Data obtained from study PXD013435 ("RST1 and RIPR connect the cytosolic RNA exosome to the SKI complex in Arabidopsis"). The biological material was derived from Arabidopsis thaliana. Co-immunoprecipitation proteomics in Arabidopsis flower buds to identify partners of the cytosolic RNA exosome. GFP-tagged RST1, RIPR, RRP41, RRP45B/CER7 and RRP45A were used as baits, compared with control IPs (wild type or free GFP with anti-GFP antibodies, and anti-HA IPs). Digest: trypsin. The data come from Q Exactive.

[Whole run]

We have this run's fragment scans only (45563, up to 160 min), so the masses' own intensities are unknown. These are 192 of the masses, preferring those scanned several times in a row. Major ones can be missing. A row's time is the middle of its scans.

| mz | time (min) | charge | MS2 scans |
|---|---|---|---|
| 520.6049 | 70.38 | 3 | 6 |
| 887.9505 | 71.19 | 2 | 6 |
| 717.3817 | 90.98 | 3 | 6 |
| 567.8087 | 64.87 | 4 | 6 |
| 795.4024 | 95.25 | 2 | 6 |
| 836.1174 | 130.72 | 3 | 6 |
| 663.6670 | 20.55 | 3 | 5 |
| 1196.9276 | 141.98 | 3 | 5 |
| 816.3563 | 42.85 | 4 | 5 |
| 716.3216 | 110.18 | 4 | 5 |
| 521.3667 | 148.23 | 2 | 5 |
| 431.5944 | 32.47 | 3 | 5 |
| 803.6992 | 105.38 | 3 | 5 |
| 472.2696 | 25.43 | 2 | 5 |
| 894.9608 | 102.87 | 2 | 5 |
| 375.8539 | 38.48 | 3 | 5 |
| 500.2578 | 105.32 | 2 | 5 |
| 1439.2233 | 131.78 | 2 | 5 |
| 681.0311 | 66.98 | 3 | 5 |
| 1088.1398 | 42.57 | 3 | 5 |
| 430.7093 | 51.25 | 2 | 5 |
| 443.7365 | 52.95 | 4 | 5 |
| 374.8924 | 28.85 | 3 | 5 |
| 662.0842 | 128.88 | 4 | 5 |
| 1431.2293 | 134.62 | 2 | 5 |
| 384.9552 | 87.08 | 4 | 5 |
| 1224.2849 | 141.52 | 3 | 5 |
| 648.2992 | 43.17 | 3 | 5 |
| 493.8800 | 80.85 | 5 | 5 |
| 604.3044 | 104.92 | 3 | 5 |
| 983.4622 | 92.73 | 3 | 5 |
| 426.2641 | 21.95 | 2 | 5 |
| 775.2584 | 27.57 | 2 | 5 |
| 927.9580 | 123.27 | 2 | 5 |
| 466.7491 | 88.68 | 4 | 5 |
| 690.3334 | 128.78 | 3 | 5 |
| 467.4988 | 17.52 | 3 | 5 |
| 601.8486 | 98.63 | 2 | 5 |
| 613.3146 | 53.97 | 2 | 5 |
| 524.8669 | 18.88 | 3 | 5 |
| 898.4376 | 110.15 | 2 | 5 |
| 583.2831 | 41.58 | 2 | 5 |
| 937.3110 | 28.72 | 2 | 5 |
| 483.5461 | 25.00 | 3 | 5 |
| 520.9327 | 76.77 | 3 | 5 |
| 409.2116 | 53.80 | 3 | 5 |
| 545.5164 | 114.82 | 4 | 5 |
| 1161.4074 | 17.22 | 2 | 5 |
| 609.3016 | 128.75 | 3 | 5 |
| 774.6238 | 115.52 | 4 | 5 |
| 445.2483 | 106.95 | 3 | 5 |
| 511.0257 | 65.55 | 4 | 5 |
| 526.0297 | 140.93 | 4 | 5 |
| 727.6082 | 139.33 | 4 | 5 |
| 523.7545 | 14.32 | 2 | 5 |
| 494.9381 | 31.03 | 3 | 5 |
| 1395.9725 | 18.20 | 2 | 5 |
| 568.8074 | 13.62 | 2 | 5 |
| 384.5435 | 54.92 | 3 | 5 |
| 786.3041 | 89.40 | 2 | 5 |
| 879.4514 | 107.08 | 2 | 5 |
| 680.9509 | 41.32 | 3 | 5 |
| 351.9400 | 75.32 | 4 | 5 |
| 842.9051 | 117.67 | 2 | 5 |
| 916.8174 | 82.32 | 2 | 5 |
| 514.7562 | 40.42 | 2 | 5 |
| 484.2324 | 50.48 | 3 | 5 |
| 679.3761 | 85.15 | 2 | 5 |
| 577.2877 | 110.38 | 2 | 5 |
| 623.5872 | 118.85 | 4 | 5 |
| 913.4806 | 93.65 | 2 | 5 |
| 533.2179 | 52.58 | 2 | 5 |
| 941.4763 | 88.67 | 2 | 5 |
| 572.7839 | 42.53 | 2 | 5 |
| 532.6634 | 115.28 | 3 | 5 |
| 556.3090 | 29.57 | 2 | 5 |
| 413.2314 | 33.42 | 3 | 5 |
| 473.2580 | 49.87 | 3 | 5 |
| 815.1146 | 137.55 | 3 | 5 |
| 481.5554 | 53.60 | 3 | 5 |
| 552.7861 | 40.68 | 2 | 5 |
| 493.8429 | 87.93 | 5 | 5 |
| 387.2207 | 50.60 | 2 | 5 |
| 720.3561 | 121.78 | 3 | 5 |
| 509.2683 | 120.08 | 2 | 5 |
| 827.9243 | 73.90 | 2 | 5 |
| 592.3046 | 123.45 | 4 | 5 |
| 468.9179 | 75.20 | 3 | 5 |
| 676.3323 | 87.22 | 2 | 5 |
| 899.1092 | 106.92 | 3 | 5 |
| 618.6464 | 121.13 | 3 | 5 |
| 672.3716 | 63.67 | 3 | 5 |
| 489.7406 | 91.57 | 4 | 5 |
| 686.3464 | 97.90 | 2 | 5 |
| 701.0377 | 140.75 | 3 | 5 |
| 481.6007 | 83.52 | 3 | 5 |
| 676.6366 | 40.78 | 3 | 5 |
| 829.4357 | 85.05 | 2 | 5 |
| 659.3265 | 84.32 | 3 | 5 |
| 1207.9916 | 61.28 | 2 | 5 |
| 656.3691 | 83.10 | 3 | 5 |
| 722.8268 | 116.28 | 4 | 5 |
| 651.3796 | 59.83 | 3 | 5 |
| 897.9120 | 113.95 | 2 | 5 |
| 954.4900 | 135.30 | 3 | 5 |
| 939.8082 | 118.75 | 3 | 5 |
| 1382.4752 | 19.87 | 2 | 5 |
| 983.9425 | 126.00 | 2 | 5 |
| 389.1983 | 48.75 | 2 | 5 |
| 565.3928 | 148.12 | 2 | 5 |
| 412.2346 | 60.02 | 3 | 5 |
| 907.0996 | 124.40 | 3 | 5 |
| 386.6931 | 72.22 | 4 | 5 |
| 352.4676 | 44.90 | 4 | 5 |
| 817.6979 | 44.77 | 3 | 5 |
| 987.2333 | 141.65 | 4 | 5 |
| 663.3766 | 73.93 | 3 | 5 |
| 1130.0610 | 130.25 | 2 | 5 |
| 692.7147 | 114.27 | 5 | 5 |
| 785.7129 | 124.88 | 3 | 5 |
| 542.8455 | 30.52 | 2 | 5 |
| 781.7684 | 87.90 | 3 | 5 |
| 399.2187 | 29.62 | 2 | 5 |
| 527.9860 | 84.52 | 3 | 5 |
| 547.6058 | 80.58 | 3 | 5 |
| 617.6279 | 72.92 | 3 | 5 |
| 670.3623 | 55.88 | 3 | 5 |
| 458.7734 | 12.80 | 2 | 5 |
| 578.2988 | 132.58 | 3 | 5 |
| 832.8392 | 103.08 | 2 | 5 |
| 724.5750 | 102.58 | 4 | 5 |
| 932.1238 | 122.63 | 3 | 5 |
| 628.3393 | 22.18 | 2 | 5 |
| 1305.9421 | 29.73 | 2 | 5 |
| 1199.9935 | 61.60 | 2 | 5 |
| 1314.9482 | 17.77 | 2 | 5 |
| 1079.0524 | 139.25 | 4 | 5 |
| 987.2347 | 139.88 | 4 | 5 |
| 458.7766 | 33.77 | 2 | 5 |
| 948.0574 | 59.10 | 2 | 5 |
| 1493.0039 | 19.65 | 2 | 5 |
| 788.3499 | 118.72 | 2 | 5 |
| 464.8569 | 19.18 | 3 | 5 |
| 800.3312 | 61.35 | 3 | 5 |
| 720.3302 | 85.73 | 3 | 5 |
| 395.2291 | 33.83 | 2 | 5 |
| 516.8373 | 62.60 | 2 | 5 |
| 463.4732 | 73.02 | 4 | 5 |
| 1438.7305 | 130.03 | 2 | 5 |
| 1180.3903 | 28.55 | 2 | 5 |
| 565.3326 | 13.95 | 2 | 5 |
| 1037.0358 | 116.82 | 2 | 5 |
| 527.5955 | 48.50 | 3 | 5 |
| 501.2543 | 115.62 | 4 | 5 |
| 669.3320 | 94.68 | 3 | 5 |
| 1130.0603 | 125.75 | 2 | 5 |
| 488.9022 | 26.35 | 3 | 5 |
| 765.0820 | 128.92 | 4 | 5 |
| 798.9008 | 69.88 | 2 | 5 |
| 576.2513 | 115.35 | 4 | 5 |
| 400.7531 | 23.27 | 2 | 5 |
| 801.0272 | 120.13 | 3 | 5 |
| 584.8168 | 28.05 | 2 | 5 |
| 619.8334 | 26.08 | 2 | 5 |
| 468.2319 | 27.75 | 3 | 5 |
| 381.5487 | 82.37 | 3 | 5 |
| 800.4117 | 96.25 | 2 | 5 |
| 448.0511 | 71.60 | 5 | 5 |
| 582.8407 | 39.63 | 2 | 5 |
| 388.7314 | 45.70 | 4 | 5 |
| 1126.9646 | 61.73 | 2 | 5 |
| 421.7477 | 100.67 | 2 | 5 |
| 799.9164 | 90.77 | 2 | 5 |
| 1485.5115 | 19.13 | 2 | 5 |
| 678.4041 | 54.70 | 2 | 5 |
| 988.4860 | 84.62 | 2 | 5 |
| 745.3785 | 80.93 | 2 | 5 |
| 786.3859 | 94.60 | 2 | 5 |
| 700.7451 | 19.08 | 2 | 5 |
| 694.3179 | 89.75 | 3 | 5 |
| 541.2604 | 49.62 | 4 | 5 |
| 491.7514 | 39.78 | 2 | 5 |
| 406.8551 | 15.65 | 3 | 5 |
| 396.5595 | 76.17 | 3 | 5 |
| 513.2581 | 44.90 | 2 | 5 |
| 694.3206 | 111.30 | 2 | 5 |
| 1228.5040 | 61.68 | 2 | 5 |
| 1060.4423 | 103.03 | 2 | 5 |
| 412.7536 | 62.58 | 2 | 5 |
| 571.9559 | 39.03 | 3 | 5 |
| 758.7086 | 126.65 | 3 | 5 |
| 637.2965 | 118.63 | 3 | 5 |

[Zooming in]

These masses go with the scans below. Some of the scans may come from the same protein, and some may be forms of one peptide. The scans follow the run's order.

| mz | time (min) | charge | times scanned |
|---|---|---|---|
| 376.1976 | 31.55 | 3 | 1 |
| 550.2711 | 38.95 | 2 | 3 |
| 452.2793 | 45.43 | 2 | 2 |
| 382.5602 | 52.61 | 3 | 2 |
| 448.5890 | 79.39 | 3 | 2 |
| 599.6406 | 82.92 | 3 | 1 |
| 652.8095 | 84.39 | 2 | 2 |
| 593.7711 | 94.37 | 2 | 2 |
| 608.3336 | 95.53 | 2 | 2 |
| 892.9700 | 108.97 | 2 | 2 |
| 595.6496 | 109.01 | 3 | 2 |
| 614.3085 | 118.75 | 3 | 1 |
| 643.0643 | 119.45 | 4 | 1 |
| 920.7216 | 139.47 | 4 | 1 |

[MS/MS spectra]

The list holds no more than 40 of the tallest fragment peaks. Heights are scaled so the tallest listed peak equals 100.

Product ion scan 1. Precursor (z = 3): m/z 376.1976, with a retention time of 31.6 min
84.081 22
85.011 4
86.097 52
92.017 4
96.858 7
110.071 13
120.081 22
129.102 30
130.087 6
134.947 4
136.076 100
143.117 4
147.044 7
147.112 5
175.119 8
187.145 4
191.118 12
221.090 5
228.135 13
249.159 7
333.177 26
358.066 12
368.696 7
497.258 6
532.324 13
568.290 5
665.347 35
Candidates, best first:
1. YGGIAPAGHQR | confident
Labelled peaks:
immonium Y 136.076
immonium L/I 86.097
y6+ 665.347
y6++ 333.177
int(GGI) 228.135
immonium H 110.071
y1+ 175.119
y7++ 368.696
y4+ 497.258
y5+ 568.290
b2+ 221.090

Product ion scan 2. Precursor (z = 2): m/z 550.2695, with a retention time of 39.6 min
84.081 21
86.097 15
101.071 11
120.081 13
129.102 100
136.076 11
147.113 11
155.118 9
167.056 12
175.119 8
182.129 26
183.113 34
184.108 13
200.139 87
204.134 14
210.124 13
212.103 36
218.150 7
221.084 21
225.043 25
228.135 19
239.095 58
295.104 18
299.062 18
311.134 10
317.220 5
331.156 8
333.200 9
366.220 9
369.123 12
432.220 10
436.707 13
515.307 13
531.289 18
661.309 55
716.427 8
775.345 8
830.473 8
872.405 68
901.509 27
Candidates, best first:
1. QVPNPTC(cam)GAR | fairly confident
Labelled peaks:
a2+ 200.139
y8+ 872.405
y6+ 661.309
b2+ 228.135
b2-H2O+ 210.124
y8++ 436.707
a1+ 101.071
y1+ 175.119
y7+ 775.345
y6++ 331.156
Probable co-eluting peptide: AKANSLAQLGK/2 at m/z 550.83, with y1+ 147.113, y2+ 204.134, y3+ 317.220, y7+ 716.427, y8+ 830.473, y9+ 901.509

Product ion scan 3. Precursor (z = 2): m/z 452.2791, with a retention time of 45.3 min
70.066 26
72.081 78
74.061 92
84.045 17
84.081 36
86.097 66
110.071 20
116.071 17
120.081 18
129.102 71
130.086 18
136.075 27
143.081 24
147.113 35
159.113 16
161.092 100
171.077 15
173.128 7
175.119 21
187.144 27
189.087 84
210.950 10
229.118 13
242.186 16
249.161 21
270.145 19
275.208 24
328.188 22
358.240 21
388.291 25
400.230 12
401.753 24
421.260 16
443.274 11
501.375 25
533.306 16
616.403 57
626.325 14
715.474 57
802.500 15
Candidates, best first:
1. TSVDLLKK | confident
Labelled peaks:
a2+ 161.092
a1+ 74.061
b2+ 189.087
immonium V 72.081
y1-H2O+ 129.102
immonium L/I 86.097
y5+ 616.403
y6+ 715.474
immonium K-NH3 84.081
y1+ 147.113
y4+ 501.375
y3+ 388.291
y2+ 275.208
y7++ 401.753
int(VDL) 328.188
y6++ 358.240
b3-H2O+ 270.145
y1-NH3+ 130.086
int(LK) 242.186
b2-H2O+ 171.077
y7+ 802.500
int(DL) 229.118
prec-H2O++ 443.274

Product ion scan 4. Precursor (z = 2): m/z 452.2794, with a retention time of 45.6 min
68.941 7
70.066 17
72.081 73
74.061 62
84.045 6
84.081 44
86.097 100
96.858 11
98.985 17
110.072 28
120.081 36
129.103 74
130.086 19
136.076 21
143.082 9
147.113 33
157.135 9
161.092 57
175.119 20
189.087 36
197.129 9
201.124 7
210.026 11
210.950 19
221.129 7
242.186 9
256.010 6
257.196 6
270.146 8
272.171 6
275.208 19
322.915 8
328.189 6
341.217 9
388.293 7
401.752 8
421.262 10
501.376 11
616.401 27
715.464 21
Same precursor as scan 3 and at about the same time. Recurring here: that scan's b2+, y1+, y2+, y3+, y4+, y5+, y6+ and y7++.
Candidates, best first:
1. TSVDLLKK | confident
Labelled peaks:
immonium L/I 86.097
y1-H2O+ 129.103
immonium V 72.081
a1+ 74.061
a2+ 161.092
immonium K-NH3 84.081
b2+ 189.087
y1+ 147.113
y5+ 616.401
y6+ 715.464
y1-NH3+ 130.086
y2+ 275.208
y4+ 501.376
int(LK) 242.186
y7++ 401.752
b3-H2O+ 270.146
y3+ 388.293
int(VDL) 328.189
y2-H2O+ 257.196

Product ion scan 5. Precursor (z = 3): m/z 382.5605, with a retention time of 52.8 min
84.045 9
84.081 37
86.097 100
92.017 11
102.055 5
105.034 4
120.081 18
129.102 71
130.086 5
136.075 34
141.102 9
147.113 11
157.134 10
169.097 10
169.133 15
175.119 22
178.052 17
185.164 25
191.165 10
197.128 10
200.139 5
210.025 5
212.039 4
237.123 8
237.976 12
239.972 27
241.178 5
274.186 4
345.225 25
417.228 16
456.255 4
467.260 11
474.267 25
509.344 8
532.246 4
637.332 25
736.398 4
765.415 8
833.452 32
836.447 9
Candidates, best first:
1. LAKPVYEAVR | confident
Labelled peaks:
immonium L/I 86.097
immonium K-NH3 84.081
immonium Y 136.075
y7+ 833.452
y3+ 345.225
y5+ 637.332
y4+ 474.267
y1+ 175.119
y7++ 417.228
a2+ 157.134
b4-NH3++ 197.128
immonium E-H2O 84.045
b5+ 509.344
immonium E 102.055
int(AK) 200.139
y2+ 274.186
y4-H2O+ 456.255
y6+ 736.398

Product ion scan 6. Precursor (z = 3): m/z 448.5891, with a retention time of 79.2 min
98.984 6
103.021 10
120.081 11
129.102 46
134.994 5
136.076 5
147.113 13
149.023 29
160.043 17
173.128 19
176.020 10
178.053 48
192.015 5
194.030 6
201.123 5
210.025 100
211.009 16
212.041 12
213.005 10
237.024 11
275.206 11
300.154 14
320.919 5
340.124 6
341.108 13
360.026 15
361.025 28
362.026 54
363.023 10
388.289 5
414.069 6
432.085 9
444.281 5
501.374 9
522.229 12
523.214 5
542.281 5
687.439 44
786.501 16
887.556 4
Candidates, best first:
1. QGGDVTVGELLKK | confident
Labelled peaks:
y1-H2O+ 129.102
y6+ 687.439
y7+ 786.501
b4-NH3+ 341.108
y1+ 147.113
y2+ 275.206
y4+ 501.374
b4-H2O+ 340.124
y3+ 388.289
y8++ 444.281
y8+ 887.556

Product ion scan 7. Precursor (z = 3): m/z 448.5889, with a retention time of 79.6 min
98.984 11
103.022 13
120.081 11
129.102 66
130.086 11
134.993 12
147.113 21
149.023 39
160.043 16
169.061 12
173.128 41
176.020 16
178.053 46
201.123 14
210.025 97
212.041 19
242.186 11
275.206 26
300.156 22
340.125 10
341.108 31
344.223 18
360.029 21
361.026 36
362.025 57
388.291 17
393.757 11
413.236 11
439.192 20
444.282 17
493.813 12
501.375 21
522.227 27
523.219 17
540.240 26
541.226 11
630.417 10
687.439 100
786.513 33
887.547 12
Same precursor as scan 6 and at about the same time. Shared peaks include scan 6's y1+, y2+, y3+, y4+, y6+, y7+, y8+ and y8++.
Candidates, best first:
1. QGGDVTVGELLKK | confident
Labelled peaks:
y6+ 687.439
y1-H2O+ 129.102
int(VT-CO) 173.128
y7+ 786.513
b4-NH3+ 341.108
y2+ 275.206
b6-H2O+ 540.240
int(GEL) 300.156
y4+ 501.375
y1+ 147.113
b5-H2O+ 439.192
y6++ 344.223
y8++ 444.282
y3+ 388.291
int(VT) 201.123
y9++ 493.813
b2-NH3+ 169.061
y8+ 887.547
y1-NH3+ 130.086
y7++ 393.757
int(GELL) 413.236
b6-NH3+ 541.226
int(LK) 242.186
b4-H2O+ 340.125
y5+ 630.417

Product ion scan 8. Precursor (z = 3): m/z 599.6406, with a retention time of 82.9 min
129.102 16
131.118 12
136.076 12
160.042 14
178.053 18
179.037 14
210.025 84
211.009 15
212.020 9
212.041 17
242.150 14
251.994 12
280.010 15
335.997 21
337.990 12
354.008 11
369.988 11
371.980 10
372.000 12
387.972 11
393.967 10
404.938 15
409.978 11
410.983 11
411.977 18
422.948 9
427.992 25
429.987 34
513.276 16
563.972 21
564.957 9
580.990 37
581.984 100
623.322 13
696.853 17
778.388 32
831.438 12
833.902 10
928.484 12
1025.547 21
Candidates, best first:
1. LQYFGVEKDKNWNR | tentative
Labelled peaks:
y12++ 778.388
y11++ 696.853
b2+ 242.150
y10++ 623.322
immonium Y 136.076
y13-NH3++ 833.902

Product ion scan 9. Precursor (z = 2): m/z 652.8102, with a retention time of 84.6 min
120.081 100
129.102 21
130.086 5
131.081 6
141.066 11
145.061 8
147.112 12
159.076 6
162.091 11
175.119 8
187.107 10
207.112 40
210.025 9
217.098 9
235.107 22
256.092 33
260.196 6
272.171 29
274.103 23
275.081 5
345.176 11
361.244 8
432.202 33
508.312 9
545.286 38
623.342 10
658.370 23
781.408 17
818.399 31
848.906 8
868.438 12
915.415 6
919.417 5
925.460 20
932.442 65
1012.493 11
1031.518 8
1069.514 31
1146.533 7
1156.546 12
Candidates, best first:
1. GTDVNC(cam)ILC(cam)PR | confident
Labelled peaks:
y7+ 932.442
y4+ 545.286
y3+ 432.202
b3-H2O+ 256.092
y6+ 818.399
y2+ 272.171
y5+ 658.370
b3+ 274.103
b2-H2O+ 141.066
y1+ 175.119
y8+ 1031.518
y9+ 1146.533
y7-NH3+ 915.415
b2+ 159.076
a2+ 131.081
int(NC(cam)) 275.081

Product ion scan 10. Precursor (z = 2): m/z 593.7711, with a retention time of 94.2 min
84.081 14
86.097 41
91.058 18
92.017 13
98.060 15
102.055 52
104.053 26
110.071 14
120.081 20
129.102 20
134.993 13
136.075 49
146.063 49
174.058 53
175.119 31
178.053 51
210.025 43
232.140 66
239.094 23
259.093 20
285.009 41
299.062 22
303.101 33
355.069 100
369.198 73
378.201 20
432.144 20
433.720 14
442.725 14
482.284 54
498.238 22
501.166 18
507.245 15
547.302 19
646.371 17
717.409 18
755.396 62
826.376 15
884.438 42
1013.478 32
Candidates, best first:
1. (ac)-MEEC(cam)LLHGR | confident
Labelled peaks:
y3+ 369.198
y2+ 232.140
y6+ 755.396
y4+ 482.284
b1+ 174.058
immonium E 102.055
a1+ 146.063
y7+ 884.438
immonium L/I 86.097
b2+ 303.101
y8+ 1013.478
y1+ 175.119
immonium M 104.053
y8-H2O++ 498.238
b3+ 432.144
y6++ 378.201
int(EE) 259.093
y8++ 507.245
y7++ 442.725
y7-H2O++ 433.720
immonium H 110.071
Probable co-eluting peptide: NKEMPPEYAAVMIQR/3 at m/z 592.96, with y4+ 547.302, y5+ 646.371, y6+ 717.409, b7+ 826.376

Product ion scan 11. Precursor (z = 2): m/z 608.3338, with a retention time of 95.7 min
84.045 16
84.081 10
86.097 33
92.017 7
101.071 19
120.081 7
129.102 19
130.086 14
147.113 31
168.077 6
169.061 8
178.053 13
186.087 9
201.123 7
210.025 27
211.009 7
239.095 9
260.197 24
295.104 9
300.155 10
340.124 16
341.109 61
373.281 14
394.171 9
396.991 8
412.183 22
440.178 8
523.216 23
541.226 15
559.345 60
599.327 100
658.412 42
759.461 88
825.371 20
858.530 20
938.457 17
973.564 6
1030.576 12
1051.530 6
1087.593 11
Against scan 7, the neutral mass is about 128.09 Da lighter. Shared peaks include that scan's y1+. Moved by the same mass: that scan's y3+ to 260.197 (y2+ here), y4+ to 373.281 (y3+ here), y6+ to 559.345 (y5+ here), y7+ to 658.412 (y6+ here), y8+ to 759.461 (y7+ here).
Candidates, best first:
1. QGGDVTVGELLK | confident
Labelled peaks:
prec-H2O++ 599.327
y7+ 759.461
b4-NH3+ 341.109
y5+ 559.345
y6+ 658.412
immonium L/I 86.097
y1+ 147.113
y2+ 260.197
b9-H2O+ 825.371
y8+ 858.530
y1-H2O+ 129.102
a1+ 101.071
b10-H2O+ 938.457
immonium E-H2O 84.045
b4-H2O+ 340.124
b6-NH3+ 541.226
y3+ 373.281
y1-NH3+ 130.086
y10+ 1030.576
y11+ 1087.593
immonium K-NH3 84.081
int(GEL) 300.155
b2+ 186.087
b2-NH3+ 169.061
b5-NH3+ 440.178
int(VT) 201.123
y9+ 973.564
b2-H2O+ 168.077

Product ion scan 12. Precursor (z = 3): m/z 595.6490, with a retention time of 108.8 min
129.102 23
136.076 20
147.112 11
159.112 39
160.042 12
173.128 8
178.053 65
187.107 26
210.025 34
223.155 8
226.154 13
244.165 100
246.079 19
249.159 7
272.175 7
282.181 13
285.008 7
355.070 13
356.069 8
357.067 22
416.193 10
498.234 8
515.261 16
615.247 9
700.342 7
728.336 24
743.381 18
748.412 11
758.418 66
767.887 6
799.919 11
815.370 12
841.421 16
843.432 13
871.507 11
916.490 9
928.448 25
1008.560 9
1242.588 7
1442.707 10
Candidates, best first:
1. VSLYQDAHIPGNFVPK | confident
Labelled peaks:
y2+ 244.165
y7+ 758.418
a2+ 159.112
b2+ 187.107
y1-H2O+ 129.102
immonium Y 136.076
y13++ 743.381
int(PGNFV) 515.261
y2-H2O+ 226.154
b3-H2O+ 282.181
y15++ 843.432
y14++ 799.919
y8+ 871.507
y1+ 147.112
b13+ 1442.707
int(PGNF) 416.193
y9+ 1008.560

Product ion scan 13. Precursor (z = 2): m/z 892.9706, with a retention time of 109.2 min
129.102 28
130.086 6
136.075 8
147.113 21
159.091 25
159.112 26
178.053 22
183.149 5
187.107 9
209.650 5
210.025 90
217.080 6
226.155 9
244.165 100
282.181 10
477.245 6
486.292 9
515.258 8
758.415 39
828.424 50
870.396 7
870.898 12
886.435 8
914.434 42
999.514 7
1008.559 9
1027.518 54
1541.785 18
Same neutral mass as scan 12, at another charge and at about the same time. The peaks in common include that scan's b2+, y1+, y2+, y7+ and y9+.
Candidates, best first:
1. VSLYQDAHIPGNFVPK | fairly confident
Labelled peaks:
y2+ 244.165
b9+ 1027.518
b8+ 914.434
y7+ 758.415
y1-H2O+ 129.102
a2+ 159.112
y1+ 147.113
b14+ 1541.785
b3-H2O+ 282.181
b2+ 187.107
y9+ 1008.559
y2-H2O+ 226.155
immonium Y 136.075
a8+ 886.435
int(PGNFV) 515.258
y1-NH3+ 130.086

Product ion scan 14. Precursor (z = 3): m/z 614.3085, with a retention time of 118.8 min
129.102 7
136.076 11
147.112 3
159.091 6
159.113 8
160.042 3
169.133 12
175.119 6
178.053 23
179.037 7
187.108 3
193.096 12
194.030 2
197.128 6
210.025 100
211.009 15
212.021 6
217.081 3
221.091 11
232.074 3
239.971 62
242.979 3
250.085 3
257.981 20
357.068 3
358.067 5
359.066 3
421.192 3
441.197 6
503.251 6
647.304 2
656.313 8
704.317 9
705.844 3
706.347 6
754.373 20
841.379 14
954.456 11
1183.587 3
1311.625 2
Candidates, best first:
1. GYIPVEDILHGEEVDR | confident
Labelled peaks:
y13++ 754.373
y7+ 841.379
a2+ 193.096
y8+ 954.456
immonium Y 136.076
b2+ 221.091
y6+ 704.317
y11++ 656.313
int(PVED) 441.197
y13+++ 503.251
y1+ 175.119
y12++ 705.844
y7++ 421.192
y5+ 647.304
y11+ 1311.625

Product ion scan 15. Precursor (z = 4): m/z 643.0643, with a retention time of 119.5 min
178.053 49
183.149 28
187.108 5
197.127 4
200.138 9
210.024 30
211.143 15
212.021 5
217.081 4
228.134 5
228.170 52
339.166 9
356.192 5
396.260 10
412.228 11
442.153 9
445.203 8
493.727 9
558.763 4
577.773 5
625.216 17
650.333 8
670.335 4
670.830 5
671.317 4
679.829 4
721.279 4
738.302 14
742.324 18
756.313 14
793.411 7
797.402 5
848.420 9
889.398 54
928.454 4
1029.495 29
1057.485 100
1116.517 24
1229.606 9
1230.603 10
Candidates, best first:
1. NPDDGGSIVQNLQISTMFTHHQK via the M+2 peak | fairly confident
Labelled peaks:
y8+ 1029.495
y9+ 1116.517
b7-H2O+ 625.216
b8+ 756.313
b8-H2O+ 738.302
y3+ 412.228
y10+ M+1 1230.603
y10+ 1229.606
y14-NH3++ 848.420
b4+ 442.153
y5+ 650.333
int(QNL) 356.192
y6+ 797.402
y9++ 558.763
y11-H2O++ 670.335

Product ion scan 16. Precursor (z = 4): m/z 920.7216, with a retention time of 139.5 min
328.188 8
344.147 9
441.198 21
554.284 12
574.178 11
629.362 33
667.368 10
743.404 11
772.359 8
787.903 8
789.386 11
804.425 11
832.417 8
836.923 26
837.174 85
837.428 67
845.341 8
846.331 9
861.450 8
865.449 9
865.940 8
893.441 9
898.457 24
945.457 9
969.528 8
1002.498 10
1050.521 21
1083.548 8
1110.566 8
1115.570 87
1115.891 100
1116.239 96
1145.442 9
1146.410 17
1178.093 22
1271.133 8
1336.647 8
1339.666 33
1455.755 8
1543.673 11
Candidates, best first:
1. GYIPVEDILHGEEVDRWVDILDNEKNPIAGGSK via the M+2 peak | tentative
Labelled peaks:
y30+++ 1115.570
y30++++ M+1 837.174
y30++++ M+2 837.428
y7+ 629.362
b23++ 1339.666
y30++++ 836.923
y21++ 1178.093
int(PVED) 441.198
int(PVEDI) 554.284
y8+ 743.404
int(PVEDIL) 667.368
b23+++ 893.441
int(VED) 344.147
int(VDI) 328.188
y14+ 1455.755
y23++ 1271.133

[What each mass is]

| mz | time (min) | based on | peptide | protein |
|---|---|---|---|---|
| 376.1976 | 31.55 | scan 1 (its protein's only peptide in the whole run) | YGGIAPAGHQR | CSN5A (rests on one peptide) |
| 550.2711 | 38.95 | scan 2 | QVPNPTC(cam)GAR | MOJ9.20 |
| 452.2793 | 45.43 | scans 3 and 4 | TSVDLLKK | PLDALPHA2 |
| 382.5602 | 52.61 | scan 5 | LAKPVYEAVR | MOJ9.20 |
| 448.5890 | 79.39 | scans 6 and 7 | QGGDVTVGELLKK | PLDALPHA2 |
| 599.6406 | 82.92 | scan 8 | LQYFGVEKDKNWNR (uncertain) | PLDALPHA2, if the peptide is right |
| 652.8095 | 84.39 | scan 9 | GTDVNC(cam)ILC(cam)PR | PLDALPHA2 |
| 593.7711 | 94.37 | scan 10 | (ac)-MEEC(cam)LLHGR | PLDALPHA2 |
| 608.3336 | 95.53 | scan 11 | QGGDVTVGELLK | PLDALPHA2 |
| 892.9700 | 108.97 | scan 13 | VSLYQDAHIPGNFVPK | PLDALPHA2 |
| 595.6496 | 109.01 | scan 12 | VSLYQDAHIPGNFVPK | PLDALPHA2 |
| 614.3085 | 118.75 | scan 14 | GYIPVEDILHGEEVDR | PLDALPHA2 |
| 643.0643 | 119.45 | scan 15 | NPDDGGSIVQNLQISTMFTHHQK via the M+2 peak | PLDALPHA2 |
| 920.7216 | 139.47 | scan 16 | GYIPVEDILHGEEVDRWVDILDNEKNPIAGGSK via the M+2 peak (uncertain) | PLDALPHA2, if the peptide is right |

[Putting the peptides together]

- Scans 2 and 5: 2 peptides of Eukaryotic aspartyl protease family protein (MOJ9.20, F4K5B9). These scans cover residues 175-184 and 342-351 of its 455 residues.
- Scans 3, 4, 6, 7, 9, 10, 11, 12, 13, 14 and 15: 8 peptides of Phospholipase D alpha 2 (PLDALPHA2, Q9SSQ9). These scans cover residues 1-9, 109-124, 182-197, 248-260, 277-284 and 301-334 of its 810 residues. Scans 8 and 16 may belong here too.